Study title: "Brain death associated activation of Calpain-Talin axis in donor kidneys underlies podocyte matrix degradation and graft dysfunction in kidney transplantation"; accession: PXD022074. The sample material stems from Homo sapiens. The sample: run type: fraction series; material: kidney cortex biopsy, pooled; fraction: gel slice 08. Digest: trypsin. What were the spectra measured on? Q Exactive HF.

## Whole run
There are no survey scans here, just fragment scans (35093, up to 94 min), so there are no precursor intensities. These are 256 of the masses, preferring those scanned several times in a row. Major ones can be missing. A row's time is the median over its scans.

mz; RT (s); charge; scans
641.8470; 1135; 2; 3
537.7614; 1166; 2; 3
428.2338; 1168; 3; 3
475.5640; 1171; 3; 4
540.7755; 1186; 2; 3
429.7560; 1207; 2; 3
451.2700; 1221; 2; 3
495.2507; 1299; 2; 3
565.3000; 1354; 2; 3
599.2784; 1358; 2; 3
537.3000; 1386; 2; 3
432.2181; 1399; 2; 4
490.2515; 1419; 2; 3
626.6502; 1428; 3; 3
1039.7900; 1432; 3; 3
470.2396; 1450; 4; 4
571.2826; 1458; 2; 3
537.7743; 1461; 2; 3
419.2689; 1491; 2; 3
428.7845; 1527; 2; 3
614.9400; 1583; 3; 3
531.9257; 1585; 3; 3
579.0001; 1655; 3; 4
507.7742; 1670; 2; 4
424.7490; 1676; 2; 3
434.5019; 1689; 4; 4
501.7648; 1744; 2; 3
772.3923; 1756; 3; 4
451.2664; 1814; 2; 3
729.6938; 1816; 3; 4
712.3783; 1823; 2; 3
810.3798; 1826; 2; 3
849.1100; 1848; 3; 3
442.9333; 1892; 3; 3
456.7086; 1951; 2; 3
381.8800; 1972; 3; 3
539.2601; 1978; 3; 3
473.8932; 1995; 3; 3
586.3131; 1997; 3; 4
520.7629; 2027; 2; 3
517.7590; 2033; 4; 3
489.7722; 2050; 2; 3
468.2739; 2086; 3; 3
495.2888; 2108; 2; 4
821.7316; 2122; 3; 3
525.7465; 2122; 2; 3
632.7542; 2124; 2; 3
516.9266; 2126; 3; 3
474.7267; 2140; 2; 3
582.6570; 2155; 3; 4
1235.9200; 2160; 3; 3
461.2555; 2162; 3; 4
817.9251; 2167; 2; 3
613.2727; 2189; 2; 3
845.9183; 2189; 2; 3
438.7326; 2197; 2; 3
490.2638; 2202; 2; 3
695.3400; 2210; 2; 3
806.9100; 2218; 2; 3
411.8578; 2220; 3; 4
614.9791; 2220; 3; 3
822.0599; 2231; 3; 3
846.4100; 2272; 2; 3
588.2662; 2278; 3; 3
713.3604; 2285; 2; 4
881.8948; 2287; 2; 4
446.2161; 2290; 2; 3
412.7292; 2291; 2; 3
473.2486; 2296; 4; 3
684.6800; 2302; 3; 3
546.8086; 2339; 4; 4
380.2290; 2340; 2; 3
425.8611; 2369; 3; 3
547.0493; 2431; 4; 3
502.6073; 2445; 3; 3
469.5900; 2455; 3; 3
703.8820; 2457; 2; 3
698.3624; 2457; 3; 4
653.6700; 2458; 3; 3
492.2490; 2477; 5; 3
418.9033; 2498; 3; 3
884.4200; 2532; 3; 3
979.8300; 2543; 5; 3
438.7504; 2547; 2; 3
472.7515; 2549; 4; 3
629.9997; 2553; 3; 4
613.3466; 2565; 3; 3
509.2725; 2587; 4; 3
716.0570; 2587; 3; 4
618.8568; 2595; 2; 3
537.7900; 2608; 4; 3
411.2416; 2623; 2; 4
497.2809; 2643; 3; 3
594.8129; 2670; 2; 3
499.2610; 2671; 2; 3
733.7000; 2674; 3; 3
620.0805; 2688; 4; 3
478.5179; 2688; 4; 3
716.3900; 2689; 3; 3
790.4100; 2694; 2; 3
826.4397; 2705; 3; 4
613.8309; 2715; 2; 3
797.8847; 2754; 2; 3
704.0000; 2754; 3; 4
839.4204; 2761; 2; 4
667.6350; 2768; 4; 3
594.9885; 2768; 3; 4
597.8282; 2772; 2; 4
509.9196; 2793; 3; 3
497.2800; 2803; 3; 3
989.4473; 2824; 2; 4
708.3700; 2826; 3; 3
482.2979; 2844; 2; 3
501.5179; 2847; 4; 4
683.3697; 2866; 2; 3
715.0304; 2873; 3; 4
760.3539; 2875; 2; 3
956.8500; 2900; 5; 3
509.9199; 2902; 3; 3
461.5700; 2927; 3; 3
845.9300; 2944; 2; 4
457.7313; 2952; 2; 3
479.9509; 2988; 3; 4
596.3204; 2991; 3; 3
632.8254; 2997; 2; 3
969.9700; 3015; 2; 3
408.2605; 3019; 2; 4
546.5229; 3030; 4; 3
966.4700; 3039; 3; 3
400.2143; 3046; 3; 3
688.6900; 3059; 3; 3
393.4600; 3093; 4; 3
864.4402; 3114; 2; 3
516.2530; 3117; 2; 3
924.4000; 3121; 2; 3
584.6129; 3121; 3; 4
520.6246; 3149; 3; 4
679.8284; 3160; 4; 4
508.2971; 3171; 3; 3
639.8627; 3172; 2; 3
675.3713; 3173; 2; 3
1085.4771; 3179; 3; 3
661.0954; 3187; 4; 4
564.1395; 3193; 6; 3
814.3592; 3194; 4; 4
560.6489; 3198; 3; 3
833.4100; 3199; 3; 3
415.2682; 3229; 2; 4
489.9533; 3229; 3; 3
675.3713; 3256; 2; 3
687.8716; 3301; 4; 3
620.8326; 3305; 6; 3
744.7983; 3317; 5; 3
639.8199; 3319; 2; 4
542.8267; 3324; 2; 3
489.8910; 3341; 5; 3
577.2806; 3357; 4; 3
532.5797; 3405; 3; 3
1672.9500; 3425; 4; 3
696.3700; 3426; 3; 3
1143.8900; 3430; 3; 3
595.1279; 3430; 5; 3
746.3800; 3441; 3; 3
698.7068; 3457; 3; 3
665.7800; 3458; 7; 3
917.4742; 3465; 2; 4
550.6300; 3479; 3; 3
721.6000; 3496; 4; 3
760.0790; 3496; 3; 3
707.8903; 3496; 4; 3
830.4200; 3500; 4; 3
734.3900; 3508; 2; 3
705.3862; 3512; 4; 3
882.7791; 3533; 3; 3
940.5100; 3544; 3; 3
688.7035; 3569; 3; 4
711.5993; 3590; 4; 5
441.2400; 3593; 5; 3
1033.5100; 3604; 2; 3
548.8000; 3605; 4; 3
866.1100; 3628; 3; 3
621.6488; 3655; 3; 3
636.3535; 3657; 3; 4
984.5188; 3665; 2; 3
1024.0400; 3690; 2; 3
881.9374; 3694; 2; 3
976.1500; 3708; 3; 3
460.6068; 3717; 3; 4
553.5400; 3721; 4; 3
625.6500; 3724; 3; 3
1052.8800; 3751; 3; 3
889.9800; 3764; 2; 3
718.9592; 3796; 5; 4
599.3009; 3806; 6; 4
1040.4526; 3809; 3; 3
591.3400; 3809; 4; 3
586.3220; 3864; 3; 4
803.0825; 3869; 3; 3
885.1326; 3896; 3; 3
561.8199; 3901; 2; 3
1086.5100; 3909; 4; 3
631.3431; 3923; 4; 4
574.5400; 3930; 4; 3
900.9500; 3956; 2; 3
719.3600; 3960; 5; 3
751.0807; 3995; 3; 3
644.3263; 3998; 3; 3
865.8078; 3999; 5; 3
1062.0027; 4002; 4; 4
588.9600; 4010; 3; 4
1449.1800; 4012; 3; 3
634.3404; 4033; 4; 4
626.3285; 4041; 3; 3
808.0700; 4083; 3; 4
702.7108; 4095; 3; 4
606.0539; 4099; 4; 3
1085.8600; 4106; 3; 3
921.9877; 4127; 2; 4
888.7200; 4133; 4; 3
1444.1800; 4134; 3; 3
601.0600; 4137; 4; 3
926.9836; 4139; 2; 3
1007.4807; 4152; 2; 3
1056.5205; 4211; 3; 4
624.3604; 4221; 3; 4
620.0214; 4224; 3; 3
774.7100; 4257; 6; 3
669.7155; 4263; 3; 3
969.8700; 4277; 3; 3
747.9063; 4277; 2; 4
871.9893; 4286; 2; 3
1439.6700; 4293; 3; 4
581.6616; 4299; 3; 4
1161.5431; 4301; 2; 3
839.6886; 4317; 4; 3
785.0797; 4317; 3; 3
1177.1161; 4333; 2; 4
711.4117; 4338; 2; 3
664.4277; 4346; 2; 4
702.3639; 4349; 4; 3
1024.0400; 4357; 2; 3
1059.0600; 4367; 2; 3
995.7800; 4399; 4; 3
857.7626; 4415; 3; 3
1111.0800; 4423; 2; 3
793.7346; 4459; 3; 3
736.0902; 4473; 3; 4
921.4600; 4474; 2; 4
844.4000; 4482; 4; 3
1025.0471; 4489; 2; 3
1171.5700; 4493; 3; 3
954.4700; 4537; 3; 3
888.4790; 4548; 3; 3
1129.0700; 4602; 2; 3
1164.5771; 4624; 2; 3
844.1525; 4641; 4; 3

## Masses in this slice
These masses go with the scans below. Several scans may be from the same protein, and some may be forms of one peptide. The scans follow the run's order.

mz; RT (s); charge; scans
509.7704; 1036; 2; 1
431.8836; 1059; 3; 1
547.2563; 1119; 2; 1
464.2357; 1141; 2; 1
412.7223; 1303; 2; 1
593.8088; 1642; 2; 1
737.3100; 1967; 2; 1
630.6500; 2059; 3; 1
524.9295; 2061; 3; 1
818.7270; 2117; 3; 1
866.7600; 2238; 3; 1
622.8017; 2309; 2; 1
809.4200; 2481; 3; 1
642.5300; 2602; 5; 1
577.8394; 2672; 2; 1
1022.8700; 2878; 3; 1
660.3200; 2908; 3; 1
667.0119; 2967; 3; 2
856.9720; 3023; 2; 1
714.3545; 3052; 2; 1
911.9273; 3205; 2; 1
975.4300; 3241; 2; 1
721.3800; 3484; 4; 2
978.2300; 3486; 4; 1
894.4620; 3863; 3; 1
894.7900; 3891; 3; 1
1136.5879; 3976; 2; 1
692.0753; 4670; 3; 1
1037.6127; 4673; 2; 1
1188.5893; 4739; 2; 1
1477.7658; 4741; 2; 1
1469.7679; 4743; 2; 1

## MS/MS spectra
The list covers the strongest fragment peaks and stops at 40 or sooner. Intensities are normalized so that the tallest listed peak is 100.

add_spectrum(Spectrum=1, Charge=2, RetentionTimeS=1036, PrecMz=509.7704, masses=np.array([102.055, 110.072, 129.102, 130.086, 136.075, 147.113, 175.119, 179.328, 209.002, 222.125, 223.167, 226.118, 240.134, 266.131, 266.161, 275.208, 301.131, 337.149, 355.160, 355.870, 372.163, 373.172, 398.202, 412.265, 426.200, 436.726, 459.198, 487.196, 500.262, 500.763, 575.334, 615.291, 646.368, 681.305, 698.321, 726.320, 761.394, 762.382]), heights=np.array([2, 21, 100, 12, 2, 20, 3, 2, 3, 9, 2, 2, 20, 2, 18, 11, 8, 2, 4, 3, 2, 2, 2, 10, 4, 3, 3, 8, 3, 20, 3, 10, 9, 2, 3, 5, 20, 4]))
Top hit: EKDAYHKK [very high]
Peaks accounted for:
* 102.055 = a1
* 110.072 = imm H
* 129.102 = y1-H2O
* 130.086 = y1-NH3
* 136.075 = imm Y
* 147.113 = y1
* 240.134 = b2-H2O
* 266.161 = int HK
* 275.208 = y2
* 301.131 = int YH
* 355.160 = b3-H2O
* 372.163 = int AYH
* 373.172 = b3
* 412.265 = y3
* 426.200 = b4-H2O
* 487.196 = int DAYH
* 500.262 = int AYHK
* 500.763 = prec-H2O^2
* 575.334 = y4
* 646.368 = y5
* 726.320 = b6-H2O
* 761.394 = y6

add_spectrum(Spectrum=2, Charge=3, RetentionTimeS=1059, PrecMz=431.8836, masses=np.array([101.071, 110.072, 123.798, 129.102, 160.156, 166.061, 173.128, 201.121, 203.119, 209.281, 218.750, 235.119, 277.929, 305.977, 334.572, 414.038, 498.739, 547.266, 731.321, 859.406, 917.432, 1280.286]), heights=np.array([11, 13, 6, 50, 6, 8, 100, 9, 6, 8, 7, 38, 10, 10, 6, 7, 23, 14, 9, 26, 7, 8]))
Top hit: TVPHKAEC[Carbamidomethyl]HSK [high]
Peaks accounted for:
* 110.072 = imm H
* 129.102 = y1-H2O
* 173.128 = a2
* 201.121 = b2
* 235.119 = int PH
* 498.739 = y8^2
* 547.266 = y9^2
* 731.321 = y6
* 859.406 = y7

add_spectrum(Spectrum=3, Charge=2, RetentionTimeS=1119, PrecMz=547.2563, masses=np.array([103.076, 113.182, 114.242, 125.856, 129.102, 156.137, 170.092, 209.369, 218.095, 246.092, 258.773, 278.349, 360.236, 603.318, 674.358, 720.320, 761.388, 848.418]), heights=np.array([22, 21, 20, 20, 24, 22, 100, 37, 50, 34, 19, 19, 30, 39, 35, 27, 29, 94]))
Top hit: NMSSAGADGRK [very high]
Peaks accounted for:
* 129.102 = y1-H2O
* 218.095 = a2
* 246.092 = b2
* 360.236 = y3
* 603.318 = y6
* 674.358 = y7
* 761.388 = y8
* 848.418 = y9

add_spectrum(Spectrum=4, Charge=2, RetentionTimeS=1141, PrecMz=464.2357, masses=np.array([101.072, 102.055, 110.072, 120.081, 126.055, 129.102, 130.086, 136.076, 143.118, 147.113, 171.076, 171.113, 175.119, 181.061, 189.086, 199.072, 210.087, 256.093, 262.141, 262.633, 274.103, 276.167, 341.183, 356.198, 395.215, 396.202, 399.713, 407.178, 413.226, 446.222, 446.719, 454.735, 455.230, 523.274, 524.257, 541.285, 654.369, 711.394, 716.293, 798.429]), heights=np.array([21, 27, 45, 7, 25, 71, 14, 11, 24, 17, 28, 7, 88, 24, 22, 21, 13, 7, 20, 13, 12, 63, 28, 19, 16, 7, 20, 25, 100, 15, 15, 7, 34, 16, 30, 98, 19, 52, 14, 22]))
Top hit: ESGLQHTR [very high]
Peaks accounted for:
* 101.072 = imm Q
* 102.055 = a1
* 110.072 = imm H
* 143.118 = int GL-CO
* 171.113 = int GL
* 175.119 = y1
* 189.086 = a2
* 199.072 = b2-H2O
* 256.093 = b3-H2O
* 262.141 = y4-H2O^2
* 262.633 = y4-NH3^2
* 274.103 = b3
* 276.167 = y2
* 356.198 = y6^2
* 395.215 = y3-H2O
* 396.202 = y3-NH3
* 399.713 = y7^2
* 413.226 = y3
* 455.230 = prec-H2O^2
* 523.274 = y4-H2O
* 524.257 = y4-NH3
* 541.285 = y4
* 654.369 = y5
* 711.394 = y6
* 798.429 = y7

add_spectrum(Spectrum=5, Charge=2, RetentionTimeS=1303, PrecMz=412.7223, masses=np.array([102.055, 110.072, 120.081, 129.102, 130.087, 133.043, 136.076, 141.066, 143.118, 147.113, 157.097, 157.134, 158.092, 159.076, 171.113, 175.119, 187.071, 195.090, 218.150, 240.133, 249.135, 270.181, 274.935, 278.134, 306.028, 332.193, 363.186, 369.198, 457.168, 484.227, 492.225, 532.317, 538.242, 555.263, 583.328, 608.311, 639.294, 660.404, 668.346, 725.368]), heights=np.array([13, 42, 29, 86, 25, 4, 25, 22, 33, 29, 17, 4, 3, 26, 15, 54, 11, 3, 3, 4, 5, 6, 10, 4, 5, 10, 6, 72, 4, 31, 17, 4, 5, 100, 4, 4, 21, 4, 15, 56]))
Top hit: VGIADGHR [very high]
Peaks accounted for:
* 110.072 = imm H
* 129.102 = a2
* 143.118 = int GI-CO
* 157.097 = b2
* 158.092 = y1-NH3
* 159.076 = int AD-CO
* 171.113 = int GI
* 175.119 = y1
* 187.071 = int AD
* 270.181 = b3
* 278.134 = y5^2
* 363.186 = y7^2
* 369.198 = y3
* 484.227 = y4
* 538.242 = y5-NH3
* 555.263 = y5
* 668.346 = y6
* 725.368 = y7

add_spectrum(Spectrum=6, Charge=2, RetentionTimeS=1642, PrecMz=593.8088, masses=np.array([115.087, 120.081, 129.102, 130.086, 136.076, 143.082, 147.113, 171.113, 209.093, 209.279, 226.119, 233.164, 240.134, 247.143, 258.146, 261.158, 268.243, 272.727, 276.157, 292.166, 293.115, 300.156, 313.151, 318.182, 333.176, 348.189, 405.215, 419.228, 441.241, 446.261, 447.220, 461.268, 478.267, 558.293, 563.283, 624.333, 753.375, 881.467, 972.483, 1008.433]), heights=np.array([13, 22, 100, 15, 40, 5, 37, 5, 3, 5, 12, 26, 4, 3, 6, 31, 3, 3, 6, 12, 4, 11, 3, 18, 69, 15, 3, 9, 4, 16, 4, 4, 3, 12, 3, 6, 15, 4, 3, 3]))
Top hit: AAYKEYISNK [very high]
Peaks accounted for:
* 115.087 = a2
* 129.102 = y1-H2O
* 130.086 = y1-NH3
* 136.076 = imm Y
* 143.082 = b2
* 147.113 = y1
* 261.158 = y2
* 348.189 = y3
* 441.241 = y7^2
* 461.268 = y4
* 558.293 = y9^2
* 563.283 = b5
* 624.333 = y5
* 753.375 = y6
* 881.467 = y7

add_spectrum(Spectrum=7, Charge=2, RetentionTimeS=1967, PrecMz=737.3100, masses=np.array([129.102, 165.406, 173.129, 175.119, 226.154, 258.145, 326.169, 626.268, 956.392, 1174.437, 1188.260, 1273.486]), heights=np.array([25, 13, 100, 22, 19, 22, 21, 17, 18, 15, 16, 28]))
Top hit: SIGMENSEC[Carbamidomethyl]YQR [high]
Peaks accounted for:
* 173.129 = a2
* 175.119 = y1
* 258.145 = b3
* 626.268 = y4
* 956.392 = y7
* 1273.486 = y10

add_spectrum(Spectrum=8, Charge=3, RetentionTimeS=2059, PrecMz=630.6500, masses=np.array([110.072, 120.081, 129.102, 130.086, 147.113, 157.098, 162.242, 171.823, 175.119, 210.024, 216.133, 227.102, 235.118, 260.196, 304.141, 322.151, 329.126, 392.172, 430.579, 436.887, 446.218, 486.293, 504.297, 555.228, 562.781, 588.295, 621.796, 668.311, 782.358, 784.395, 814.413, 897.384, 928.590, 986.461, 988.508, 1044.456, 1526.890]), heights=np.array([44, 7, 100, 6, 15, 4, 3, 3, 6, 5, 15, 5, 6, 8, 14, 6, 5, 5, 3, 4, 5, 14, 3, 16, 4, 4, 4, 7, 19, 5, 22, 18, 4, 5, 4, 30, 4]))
Top hit: SPHPDAGKLGDPAC[Carbamidomethyl]PEIK as its M+1 isotope [high]
Peaks accounted for:
* 110.072 = imm H
* 129.102 = y1-H2O
* 130.086 = y1-NH3
* 147.113 = y1
* 157.098 = a2
* 260.196 = y2
* 304.141 = b3-H2O
* 322.151 = b3
* 329.126 = int PAC[Carbamidomethyl]
* 486.293 = y4
* 668.311 = int PAC[Carbamidomethyl]PEI
* 784.395 = y15^2
* 814.413 = y7
* 986.461 = y9

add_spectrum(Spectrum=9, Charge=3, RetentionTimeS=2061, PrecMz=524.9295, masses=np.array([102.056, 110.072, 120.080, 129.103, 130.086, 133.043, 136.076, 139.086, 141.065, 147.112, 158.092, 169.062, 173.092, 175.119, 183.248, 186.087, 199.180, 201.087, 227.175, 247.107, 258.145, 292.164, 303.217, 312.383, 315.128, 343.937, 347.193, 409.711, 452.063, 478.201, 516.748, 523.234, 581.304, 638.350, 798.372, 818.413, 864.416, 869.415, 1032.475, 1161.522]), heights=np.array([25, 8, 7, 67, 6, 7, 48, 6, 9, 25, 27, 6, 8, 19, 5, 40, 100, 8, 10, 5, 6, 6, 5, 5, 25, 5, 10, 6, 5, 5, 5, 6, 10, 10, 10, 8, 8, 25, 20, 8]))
Top hit: LINAEYAC[Carbamidomethyl]YKAEK [very high]
Peaks accounted for:
* 102.056 = imm E
* 129.103 = y1-H2O
* 130.086 = y1-NH3
* 133.043 = imm C(cam)
* 136.076 = imm Y
* 147.112 = y1
* 158.092 = int NA-CO
* 173.092 = int AE-CO
* 186.087 = int NA
* 199.180 = a2
* 201.087 = int AE
* 227.175 = b2
* 258.145 = y2-H2O
* 292.164 = int YK
* 315.128 = int NAE
* 347.193 = y3
* 516.748 = y8^2
* 523.234 = int AC[Carbamidomethyl]YK
* 638.350 = y5
* 798.372 = y6
* 869.415 = y7
* 1032.475 = y8
* 1161.522 = y9

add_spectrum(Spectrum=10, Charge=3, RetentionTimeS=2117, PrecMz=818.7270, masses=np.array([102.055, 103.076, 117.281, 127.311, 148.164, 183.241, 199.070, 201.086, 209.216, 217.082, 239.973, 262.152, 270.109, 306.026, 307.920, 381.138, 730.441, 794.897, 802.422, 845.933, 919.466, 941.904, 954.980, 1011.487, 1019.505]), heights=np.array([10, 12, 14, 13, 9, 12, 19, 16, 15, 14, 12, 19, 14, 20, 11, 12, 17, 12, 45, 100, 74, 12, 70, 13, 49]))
Top hit: EASEEAFSGSAQPRPPSVVHESR [high]
Peaks accounted for:
* 102.055 = a1
* 199.070 = int SE-H2O
* 201.086 = b2
* 217.082 = int SE
* 262.152 = y2
* 270.109 = b3-H2O
* 802.422 = y15^2
* 845.933 = y16^2
* 919.466 = y17^2
* 954.980 = y18^2
* 1019.505 = y19^2

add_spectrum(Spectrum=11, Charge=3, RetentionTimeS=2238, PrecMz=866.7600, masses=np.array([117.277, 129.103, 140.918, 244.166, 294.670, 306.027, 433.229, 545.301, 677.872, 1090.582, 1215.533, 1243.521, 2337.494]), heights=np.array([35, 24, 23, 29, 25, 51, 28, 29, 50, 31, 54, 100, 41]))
Top hit: C[Carbamidomethyl]EQDRPSPTTAPPAPPSPSPSPVPK as its M+1 isotope [low]
Peaks accounted for:
* 129.103 = y1-H2O
* 244.166 = y2
* 545.301 = y11^2
* 677.872 = y14^2

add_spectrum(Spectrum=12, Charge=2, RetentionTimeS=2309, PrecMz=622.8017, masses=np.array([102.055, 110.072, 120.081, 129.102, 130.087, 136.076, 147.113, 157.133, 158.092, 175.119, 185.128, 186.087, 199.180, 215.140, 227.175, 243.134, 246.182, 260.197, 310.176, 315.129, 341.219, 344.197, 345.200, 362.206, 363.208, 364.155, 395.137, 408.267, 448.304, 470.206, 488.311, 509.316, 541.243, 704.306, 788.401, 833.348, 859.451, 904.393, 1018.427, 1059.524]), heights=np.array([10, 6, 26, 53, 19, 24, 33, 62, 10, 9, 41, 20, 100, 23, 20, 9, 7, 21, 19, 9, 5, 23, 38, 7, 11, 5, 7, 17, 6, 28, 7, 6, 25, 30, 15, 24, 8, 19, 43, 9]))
Relative to scan 9, this peptide measures about 328.18 Da lighter. Recurring here: scan 9's b2 and y1. Shifted by that mass: scan 9's y5 to 310.176 (y2 here), y6 to 470.206 (y3 here), y7 to 541.243 (y4 here), y8 to 704.306 (y5 here), y9 to 833.348 (y6 here).
Top hit: LINAEYAC[Carbamidomethyl]YK [very high]
Peaks accounted for:
* 102.055 = imm E
* 129.102 = y1-H2O
* 130.087 = y1-NH3
* 136.076 = imm Y
* 147.113 = y1
* 158.092 = int NA-CO
* 186.087 = int NA
* 199.180 = a2
* 227.175 = b2
* 310.176 = y2
* 315.129 = int NAE
* 341.219 = b3
* 395.137 = int YAC[Carbamidomethyl]
* 470.206 = y3
* 541.243 = y4
* 704.306 = y5
* 833.348 = y6
* 904.393 = y7
* 1018.427 = y8

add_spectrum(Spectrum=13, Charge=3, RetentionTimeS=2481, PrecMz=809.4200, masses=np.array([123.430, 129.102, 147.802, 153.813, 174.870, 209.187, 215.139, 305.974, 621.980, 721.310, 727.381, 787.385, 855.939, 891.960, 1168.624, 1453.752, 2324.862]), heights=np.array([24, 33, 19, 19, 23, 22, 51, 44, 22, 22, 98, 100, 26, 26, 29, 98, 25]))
Top hit: ELSGGAEAGTVPTSPGKVPEDSLAR as its M+1 isotope [low]
Peaks accounted for:
* 215.139 = a2
* 727.381 = y14^2
* 787.385 = y7
* 855.939 = y17^2
* 1168.624 = y11
* 1453.752 = y14

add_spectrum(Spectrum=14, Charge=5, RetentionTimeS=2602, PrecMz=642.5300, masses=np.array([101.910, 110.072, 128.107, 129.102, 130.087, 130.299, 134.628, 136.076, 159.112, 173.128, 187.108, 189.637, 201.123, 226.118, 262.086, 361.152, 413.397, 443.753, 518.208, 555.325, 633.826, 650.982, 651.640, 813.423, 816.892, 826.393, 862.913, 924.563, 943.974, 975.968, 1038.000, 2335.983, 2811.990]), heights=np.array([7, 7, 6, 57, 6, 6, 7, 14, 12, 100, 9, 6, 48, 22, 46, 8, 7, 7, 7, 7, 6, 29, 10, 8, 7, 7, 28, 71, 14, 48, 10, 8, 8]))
Top hit: not identified

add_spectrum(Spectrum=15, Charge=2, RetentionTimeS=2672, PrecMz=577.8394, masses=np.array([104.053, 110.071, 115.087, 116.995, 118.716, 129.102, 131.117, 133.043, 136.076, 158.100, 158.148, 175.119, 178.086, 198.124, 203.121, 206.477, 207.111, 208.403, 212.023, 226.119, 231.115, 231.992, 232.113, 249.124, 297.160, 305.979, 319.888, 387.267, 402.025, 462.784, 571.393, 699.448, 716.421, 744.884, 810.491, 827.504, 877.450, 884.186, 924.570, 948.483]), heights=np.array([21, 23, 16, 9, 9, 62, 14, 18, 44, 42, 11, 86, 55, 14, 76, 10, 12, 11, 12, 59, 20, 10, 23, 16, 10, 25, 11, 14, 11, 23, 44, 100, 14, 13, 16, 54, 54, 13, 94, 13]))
Top hit: not identified

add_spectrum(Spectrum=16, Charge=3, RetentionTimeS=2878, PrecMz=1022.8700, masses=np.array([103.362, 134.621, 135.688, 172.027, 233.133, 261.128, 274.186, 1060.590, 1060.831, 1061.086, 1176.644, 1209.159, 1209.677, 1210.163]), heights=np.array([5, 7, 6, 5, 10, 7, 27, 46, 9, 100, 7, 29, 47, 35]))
Top hit: M[Oxidation]ISNADPSIPPPPRAPAPAPPGTVTQVDVR as its M+2 isotope [low] / M[Oxidation]ISN[Deamidated]ADPSIPPPPRAPAPAPPGTVTQVDVR as its M+1 isotope [very low]
Peaks accounted for, taking the likeliest candidate:
* 233.133 = a2
* 261.128 = b2
* 274.186 = y2
* 1060.590 = y21^2
* 1061.086 = y21^2 M+1
* 1209.159 = y24^2

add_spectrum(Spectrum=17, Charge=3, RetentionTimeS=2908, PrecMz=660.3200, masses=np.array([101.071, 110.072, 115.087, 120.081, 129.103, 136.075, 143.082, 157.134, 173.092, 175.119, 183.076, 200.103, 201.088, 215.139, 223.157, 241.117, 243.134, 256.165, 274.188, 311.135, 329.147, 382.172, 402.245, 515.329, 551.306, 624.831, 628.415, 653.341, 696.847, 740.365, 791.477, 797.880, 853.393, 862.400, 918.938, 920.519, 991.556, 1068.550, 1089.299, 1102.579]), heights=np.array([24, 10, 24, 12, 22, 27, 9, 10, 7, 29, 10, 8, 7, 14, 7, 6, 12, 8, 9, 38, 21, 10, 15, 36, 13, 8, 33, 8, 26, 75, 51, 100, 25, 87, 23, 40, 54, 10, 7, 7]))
Top hit: AALEDSSGSSELQEIMRR [high]
Peaks accounted for:
* 101.071 = imm Q
* 115.087 = a2
* 143.082 = b2
* 175.119 = y1
* 215.139 = int LE-CO
* 243.134 = int LE
* 256.165 = b3
* 696.847 = y12^2
* 740.365 = y13^2
* 797.880 = y14^2
* 853.393 = y15-H2O^2
* 862.400 = y15^2
* 918.938 = y16^2

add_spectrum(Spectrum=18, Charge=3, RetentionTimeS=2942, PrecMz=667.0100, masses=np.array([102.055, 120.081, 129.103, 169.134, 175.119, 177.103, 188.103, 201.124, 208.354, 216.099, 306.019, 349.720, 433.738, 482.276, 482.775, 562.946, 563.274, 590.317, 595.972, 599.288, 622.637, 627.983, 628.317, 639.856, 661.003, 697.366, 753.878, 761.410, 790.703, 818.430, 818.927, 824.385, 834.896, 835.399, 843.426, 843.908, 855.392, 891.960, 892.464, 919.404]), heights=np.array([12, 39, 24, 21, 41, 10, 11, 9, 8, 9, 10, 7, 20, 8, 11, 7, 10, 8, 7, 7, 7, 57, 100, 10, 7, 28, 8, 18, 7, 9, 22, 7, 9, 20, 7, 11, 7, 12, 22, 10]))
Top hit: NTFN[Deamidated]KDVVVDLVC[Carbamidomethyl]YRR [high]
Peaks accounted for:
* 120.081 = imm F
* 175.119 = y1
* 188.103 = a2
* 216.099 = b2
* 433.738 = y6^2
* 590.317 = y9^2
* 639.856 = y10^2
* 661.003 = prec-H2O^3
* 697.366 = y11^2
* 761.410 = y12^2
* 818.927 = y13^2
* 834.896 = b14^2
* 892.464 = y14^2

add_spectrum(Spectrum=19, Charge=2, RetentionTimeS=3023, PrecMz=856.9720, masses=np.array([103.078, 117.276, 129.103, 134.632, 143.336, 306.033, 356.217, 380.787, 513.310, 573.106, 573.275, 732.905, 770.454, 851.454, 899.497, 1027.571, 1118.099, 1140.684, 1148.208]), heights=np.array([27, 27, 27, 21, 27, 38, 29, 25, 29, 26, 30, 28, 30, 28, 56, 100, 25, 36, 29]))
Top hit: GC[Carbamidomethyl]LELIKETGVPIAGR [high]
Peaks accounted for:
* 356.217 = int LEL
* 513.310 = y5
* 573.275 = b5
* 732.905 = b14-NH3^2
* 770.454 = y8
* 899.497 = y9
* 1027.571 = y10
* 1140.684 = y11

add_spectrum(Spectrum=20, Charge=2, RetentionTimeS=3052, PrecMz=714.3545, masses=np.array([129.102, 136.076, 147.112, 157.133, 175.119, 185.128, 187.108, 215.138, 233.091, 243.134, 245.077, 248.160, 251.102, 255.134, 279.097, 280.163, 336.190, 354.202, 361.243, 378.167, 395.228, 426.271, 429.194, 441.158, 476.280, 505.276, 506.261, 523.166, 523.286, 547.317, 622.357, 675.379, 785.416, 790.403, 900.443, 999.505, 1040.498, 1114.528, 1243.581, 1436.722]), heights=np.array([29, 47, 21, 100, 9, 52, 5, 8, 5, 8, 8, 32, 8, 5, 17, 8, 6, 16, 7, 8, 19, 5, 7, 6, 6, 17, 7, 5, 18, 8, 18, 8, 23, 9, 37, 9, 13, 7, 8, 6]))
Top hit: ALEDVDYVQTFK [very high]
Peaks accounted for:
* 129.102 = y1-H2O
* 136.076 = imm Y
* 147.112 = y1
* 157.133 = a2
* 185.128 = b2
* 215.138 = int LE-CO
* 243.134 = int LE
* 245.077 = int ED
* 251.102 = int DY-CO
* 279.097 = int DY
* 378.167 = int VDY
* 395.228 = y3
* 429.194 = b4
* 505.276 = y4-H2O
* 506.261 = y4-NH3
* 523.286 = y4
* 622.357 = y5
* 785.416 = y6
* 900.443 = y7
* 999.505 = y8
* 1114.528 = y9
* 1243.581 = y10

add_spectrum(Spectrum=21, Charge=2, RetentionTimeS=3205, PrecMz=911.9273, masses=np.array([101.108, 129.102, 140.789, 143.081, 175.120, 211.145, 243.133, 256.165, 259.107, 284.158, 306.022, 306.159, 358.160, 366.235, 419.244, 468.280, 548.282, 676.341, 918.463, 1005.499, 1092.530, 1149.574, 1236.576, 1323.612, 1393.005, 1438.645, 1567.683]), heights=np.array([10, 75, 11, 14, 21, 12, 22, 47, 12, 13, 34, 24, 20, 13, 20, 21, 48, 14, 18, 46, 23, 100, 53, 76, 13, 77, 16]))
Relative to scan 17, the neutral mass is about 156.10 Da lighter. Recurring here: that scan's b2, b3 and y1.
Top hit: AALEDSSGSSELQEIMR [very high]
Peaks accounted for:
* 143.081 = b2
* 175.120 = y1
* 243.133 = int LE
* 256.165 = b3
* 306.159 = y2
* 358.160 = int LED
* 419.244 = y3
* 548.282 = y4
* 676.341 = y5
* 918.463 = y7
* 1005.499 = y8
* 1092.530 = y9
* 1149.574 = y10
* 1236.576 = y11
* 1323.612 = y12
* 1438.645 = y13
* 1567.683 = y14

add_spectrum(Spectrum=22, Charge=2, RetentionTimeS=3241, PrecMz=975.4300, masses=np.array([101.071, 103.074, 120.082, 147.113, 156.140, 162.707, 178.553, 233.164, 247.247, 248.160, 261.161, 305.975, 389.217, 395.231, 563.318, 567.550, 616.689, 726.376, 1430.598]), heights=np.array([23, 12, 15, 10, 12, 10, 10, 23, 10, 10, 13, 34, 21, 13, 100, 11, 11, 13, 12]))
Top hit: FLQMSNDDSDAYPAFTK [very high]
Peaks accounted for:
* 101.071 = imm Q
* 120.082 = imm F
* 147.113 = y1
* 233.164 = a2
* 248.160 = y2
* 261.161 = b2
* 389.217 = b3
* 395.231 = y3
* 563.318 = y5
* 726.376 = y6
* 1430.598 = y13

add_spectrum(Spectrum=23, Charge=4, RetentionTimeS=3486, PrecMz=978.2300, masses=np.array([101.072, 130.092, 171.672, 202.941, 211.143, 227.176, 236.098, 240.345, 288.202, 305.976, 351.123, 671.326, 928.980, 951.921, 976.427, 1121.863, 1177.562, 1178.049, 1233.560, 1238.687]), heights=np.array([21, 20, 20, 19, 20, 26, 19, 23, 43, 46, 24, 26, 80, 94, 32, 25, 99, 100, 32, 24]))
Top hit: no reliable match

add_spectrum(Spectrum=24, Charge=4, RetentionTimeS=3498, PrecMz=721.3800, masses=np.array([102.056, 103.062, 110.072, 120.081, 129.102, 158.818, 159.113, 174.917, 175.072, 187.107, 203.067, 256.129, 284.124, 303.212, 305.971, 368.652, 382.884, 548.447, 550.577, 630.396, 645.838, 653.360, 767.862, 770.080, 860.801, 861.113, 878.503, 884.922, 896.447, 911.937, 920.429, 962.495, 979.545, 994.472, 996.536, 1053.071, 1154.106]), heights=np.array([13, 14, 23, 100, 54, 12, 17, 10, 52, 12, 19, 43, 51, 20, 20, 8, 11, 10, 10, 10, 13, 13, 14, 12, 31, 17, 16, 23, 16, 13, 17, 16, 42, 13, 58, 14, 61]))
Top hit: DSVSSVSDISQYRVEHLTTFVLDRK as its M+1 isotope [high]
Peaks accounted for:
* 102.056 = imm E
* 110.072 = imm H
* 120.081 = imm F
* 129.102 = y1-H2O
* 159.113 = int SV-CO
* 175.072 = a2
* 187.107 = int SV
* 203.067 = b2
* 284.124 = b3-H2O
* 303.212 = y2
* 630.396 = y5
* 645.838 = y22^4
* 860.801 = y22^3
* 878.503 = y7
* 979.545 = y8
* 996.536 = y16^2
* 1053.071 = y17^2
* 1154.106 = y19^2

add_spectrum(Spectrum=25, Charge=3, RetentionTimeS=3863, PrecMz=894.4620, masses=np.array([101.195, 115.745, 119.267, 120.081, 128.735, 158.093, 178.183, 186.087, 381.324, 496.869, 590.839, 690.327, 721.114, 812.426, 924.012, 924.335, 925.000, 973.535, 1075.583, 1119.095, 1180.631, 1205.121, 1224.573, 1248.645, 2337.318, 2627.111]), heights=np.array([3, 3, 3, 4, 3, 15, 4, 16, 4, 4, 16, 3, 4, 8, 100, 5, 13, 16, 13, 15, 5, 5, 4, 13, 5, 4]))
Top hit: NASGDSGFVPNNILDIVRPPESGLGR [high]
Peaks accounted for:
* 120.081 = imm F
* 158.093 = a2
* 186.087 = b2
* 590.839 = y11^2
* 812.426 = y8
* 924.012 = y17^2
* 973.535 = y18^2
* 1075.583 = y20^2
* 1119.095 = y21^2
* 1205.121 = y23^2
* 1248.645 = y24^2

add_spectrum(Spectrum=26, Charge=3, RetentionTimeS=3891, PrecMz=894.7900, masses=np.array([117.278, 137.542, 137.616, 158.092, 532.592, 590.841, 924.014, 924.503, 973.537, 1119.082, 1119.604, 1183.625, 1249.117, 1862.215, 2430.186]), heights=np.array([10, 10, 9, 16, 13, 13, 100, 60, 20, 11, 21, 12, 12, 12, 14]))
Top hit: NASGDSGFVPNN[Deamidated]ILDIVRPPESGLGR [very low] / NASGDSGFVPN[Deamidated]NILDIVRPPESGLGR [very low]
Peaks accounted for, taking the likeliest candidate:
* 158.092 = a2
* 590.841 = y11^2
* 924.503 = y17^2
* 1119.604 = y21^2
* 1249.117 = y24^2

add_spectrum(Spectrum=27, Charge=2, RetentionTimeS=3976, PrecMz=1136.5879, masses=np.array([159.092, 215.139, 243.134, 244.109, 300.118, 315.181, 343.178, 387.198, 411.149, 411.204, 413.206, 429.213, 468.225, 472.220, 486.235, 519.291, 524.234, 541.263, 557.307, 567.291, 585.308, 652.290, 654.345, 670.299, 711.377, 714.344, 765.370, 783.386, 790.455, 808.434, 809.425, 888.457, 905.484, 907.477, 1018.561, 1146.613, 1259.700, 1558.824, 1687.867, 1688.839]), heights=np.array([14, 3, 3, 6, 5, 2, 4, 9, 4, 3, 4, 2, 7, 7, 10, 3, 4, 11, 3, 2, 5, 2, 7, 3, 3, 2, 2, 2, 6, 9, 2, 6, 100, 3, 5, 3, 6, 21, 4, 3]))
Top hit: EIWGVEPSDLQIPPPNIPRD [very high]
Peaks accounted for:
* 159.092 = imm W
* 215.139 = a2
* 243.134 = b2
* 244.109 = int WG
* 300.118 = int PSD
* 343.178 = int WGV
* 387.198 = y3
* 411.204 = b3-H2O
* 413.206 = int VEPS
* 429.213 = b3
* 468.225 = b4-H2O
* 472.220 = int WGVE
* 486.235 = b4
* 519.291 = int PPPNI
* 541.263 = int PSDLQ
* 557.307 = a5
* 567.291 = b5-H2O
* 585.308 = b5
* 654.345 = int PSDLQI
* 711.377 = y6
* 714.344 = b6
* 808.434 = y7
* 888.457 = y8-NH3
* 905.484 = y8
* 1018.561 = y9
* 1146.613 = y10
* 1259.700 = y11
* 1558.824 = y14
* 1687.867 = y15

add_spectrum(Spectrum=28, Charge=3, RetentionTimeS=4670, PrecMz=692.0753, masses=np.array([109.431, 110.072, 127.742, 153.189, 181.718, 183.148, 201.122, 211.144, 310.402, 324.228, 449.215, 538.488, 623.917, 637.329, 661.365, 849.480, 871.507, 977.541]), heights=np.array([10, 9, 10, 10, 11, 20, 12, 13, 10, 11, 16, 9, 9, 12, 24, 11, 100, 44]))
Top hit: EVLASHLVQLIPILVNGMK [high]
Peaks accounted for:
* 110.072 = imm H
* 183.148 = int IP-CO
* 201.122 = a2
* 211.144 = int IP
* 324.228 = int LIP
* 449.215 = y4
* 637.329 = b6
* 661.365 = y6
* 849.480 = b8
* 871.507 = y8
* 977.541 = b9

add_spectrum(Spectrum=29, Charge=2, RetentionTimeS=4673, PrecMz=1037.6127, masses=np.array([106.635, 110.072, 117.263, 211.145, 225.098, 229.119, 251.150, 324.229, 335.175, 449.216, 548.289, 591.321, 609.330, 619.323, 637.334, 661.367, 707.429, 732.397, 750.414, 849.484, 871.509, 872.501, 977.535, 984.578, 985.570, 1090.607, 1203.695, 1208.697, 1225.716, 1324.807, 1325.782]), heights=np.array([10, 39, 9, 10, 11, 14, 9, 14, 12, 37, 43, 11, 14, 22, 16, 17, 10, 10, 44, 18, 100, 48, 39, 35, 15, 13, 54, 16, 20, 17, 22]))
The same neutral mass as scan 28, at another charge and at about the same time. The peaks in common include scan 28's b6, b8, b9, y4, y6 and y8.
Top hit: EVLASHLVQLIPILVNGMK [very high]
Peaks accounted for:
* 110.072 = imm H
* 211.145 = int IP
* 225.098 = int SH
* 229.119 = b2
* 251.150 = int HL
* 324.229 = int LIP
* 335.175 = y3
* 449.216 = y4
* 548.289 = y5
* 619.323 = b6-H2O
* 637.334 = b6
* 661.367 = y6
* 707.429 = b13^2
* 732.397 = b7-H2O
* 750.414 = b7
* 849.484 = b8
* 871.509 = y8
* 977.535 = b9
* 984.578 = y9
* 1090.607 = b10
* 1203.695 = b11
* 1208.697 = y11-NH3
* 1225.716 = y11
* 1324.807 = y12

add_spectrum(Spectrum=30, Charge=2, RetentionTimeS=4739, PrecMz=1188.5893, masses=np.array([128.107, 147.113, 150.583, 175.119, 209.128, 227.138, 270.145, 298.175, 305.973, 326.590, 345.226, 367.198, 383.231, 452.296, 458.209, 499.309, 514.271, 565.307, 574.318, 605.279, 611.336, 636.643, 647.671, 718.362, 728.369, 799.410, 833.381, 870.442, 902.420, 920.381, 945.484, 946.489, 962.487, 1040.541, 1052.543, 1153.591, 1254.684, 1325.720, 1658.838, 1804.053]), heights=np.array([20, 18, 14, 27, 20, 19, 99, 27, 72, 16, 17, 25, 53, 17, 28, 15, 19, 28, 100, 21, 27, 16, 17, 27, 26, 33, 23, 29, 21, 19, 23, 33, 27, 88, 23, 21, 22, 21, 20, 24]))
Top hit: [Acetyl]-LAAC[Carbamidomethyl]FLDSMATLGLAAYGYGIR [high]
Peaks accounted for:
* 128.107 = a1
* 175.119 = y1
* 209.128 = b2-H2O
* 227.138 = b2
* 298.175 = b3
* 345.226 = y3
* 458.209 = b4
* 565.307 = y5
* 605.279 = b5
* 718.362 = b6
* 728.369 = y6
* 799.410 = y7
* 833.381 = b7
* 870.442 = y8
* 902.420 = b8-H2O
* 1040.541 = y10
* 1254.684 = y12
* 1325.720 = y13
* 1658.838 = y16

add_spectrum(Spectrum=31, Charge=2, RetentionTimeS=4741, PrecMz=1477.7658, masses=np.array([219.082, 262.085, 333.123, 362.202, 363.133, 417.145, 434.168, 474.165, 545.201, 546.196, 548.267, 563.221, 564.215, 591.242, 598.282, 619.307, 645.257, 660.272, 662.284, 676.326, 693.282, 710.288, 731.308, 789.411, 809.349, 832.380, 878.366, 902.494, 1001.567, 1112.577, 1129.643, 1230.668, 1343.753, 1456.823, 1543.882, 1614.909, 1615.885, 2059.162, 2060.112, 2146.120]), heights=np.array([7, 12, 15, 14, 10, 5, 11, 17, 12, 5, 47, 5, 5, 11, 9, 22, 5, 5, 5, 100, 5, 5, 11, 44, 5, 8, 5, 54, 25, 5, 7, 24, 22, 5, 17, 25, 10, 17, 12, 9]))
Top hit: VETNM[Oxidation]AFSPFSIASLLTQVLLGAGENTK [very high]
Peaks accounted for:
* 219.082 = int M[Oxidation]A
* 262.085 = int NM[Oxidation]
* 333.123 = int NM[Oxidation]A
* 362.202 = y3
* 363.133 = int TNM[Oxidation]
* 434.168 = int TNM[Oxidation]A
* 548.267 = y5
* 591.242 = b5
* 598.282 = b6-CH4SO
* 619.307 = y6
* 645.257 = b6-NH3
* 662.284 = b6
* 676.326 = y7
* 789.411 = y8
* 809.349 = b7
* 832.380 = b8-CH4SO
* 878.366 = b8-H2O
* 902.494 = y9
* 1001.567 = y10
* 1112.577 = y11-NH3
* 1230.668 = y12
* 1343.753 = y13
* 1456.823 = y14
* 1543.882 = y15
* 1614.909 = y16
* 2059.162 = y20

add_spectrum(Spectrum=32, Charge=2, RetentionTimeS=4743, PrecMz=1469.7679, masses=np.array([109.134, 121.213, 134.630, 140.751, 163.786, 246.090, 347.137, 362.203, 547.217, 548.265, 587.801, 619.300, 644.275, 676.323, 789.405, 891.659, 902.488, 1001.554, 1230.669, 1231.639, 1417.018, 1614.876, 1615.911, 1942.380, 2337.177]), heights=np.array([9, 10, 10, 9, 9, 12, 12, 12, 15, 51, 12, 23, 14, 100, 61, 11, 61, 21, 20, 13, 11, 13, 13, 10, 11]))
Relative to scan 31, this peptide measures about 16.00 Da lighter. The peaks in common include scan 31's y5, y6, y7, y8, y9, y10, y12 and y16.
Top hit: VETNMAFSPFSIASLLTQVLLGAGENTK [high]
Peaks accounted for:
* 246.090 = int NM
* 347.137 = int TNM
* 362.203 = y3
* 548.265 = y5
* 619.300 = y6
* 676.323 = y7
* 789.405 = y8
* 902.488 = y9
* 1001.554 = y10
* 1230.669 = y12
* 1614.876 = y16

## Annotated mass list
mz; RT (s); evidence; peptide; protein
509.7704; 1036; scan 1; EKDAYHKK; UBTF
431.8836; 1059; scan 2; TVPHKAEC[Carbamidomethyl]HSK; LRRC19
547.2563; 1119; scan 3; NMSSAGADGRK; PKP2
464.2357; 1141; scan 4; ESGLQHTR; PKP2
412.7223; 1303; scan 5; VGIADGHR; PFKP
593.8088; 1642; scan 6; AAYKEYISNK; UBTF
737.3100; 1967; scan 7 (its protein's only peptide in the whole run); SIGMENSEC[Carbamidomethyl]YQR; MFSD4A (rests on one peptide)
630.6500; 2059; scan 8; SPHPDAGKLGDPAC[Carbamidomethyl]PEIK as its M+1 isotope; RAP1GAP
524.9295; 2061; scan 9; LINAEYAC[Carbamidomethyl]YKAEK; RAP1GAP
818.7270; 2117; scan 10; EASEEAFSGSAQPRPPSVVHESR; OGDHL
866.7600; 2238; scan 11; C[Carbamidomethyl]EQDRPSPTTAPPAPPSPSPSPVPK as its M+1 isotope (uncertain); LAMP1, if the peptide is right
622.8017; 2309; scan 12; LINAEYAC[Carbamidomethyl]YK; RAP1GAP
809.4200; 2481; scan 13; ELSGGAEAGTVPTSPGKVPEDSLAR as its M+1 isotope (uncertain); RASA4 (or a close relative), if the peptide is right
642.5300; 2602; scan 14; unlabelled; -
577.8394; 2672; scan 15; unlabelled; -
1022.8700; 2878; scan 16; M[Oxidation]ISNADPSIPPPPRAPAPAPPGTVTQVDVR as its M+2 isotope (uncertain); EPS8, if the peptide is right
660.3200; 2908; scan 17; AALEDSSGSSELQEIMRR; EPS8
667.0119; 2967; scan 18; NTFN[Deamidated]KDVVVDLVC[Carbamidomethyl]YRR; OGDHL
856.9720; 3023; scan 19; GC[Carbamidomethyl]LELIKETGVPIAGR; MTHFD1
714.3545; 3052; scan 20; ALEDVDYVQTFK; PPP4R3A
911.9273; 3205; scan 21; AALEDSSGSSELQEIMR; EPS8
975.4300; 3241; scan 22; FLQMSNDDSDAYPAFTK; OGDHL
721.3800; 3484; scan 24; DSVSSVSDISQYRVEHLTTFVLDRK as its M+1 isotope; EPS8
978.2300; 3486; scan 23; unlabelled; -
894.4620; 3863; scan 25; NASGDSGFVPNNILDIVRPPESGLGR; EPS8
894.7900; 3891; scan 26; NASGDSGFVPNN[Deamidated]ILDIVRPPESGLGR (only a guess); EPS8, if the peptide is right
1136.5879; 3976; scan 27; EIWGVEPSDLQIPPPNIPRD; PYGB
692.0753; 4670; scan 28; EVLASHLVQLIPILVNGMK; TNPO2
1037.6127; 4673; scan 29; EVLASHLVQLIPILVNGMK; TNPO2
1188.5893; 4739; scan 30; [Acetyl]-LAAC[Carbamidomethyl]FLDSMATLGLAAYGYGIR; PYGB (or a close relative)
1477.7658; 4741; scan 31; VETNM[Oxidation]AFSPFSIASLLTQVLLGAGENTK; SERPING1
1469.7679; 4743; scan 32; VETNMAFSPFSIASLLTQVLLGAGENTK; SERPING1

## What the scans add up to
- Scans 1 and 6: 2 peptides of Nucleolar transcription factor 1 (UBTF, P17480). These scans cover residues 339-346 and 643-652 of its 764 residues.
- Scans 3 and 4: 2 peptides of Plakophilin-2 (PKP2, Q99959). These scans cover residues 564-574 and 728-735 of its 881 residues.
- Scans 8, 9 and 12: 3 peptides of Rap1 GTPase-activating protein 1 (RAP1GAP, P47736). These scans cover residues 369-381 and 631-648 of its 663 residues.
- Scans 10, 18 and 22: 3 peptides of 2-oxoglutarate dehydrogenase-like, mitochondrial (OGDHL, Q9ULD0). These scans cover residues 76-98, 482-497 and 785-801 of its 1010 residues.
- Scans 17, 21, 24 and 25: 4 peptides of Epidermal growth factor receptor kinase substrate 8 (EPS8, Q12929). These scans cover residues 54-78, 572-597 and 782-799 of its 822 residues. Scans 16 and 26 may belong here too.
- Scans 27 and 30: 2 peptides of Glycogen phosphorylase, brain form (PYGB, P11216). These scans cover residues 140-161 and 824-843 of its 843 residues. 1 of the peptides could also come from a close relative.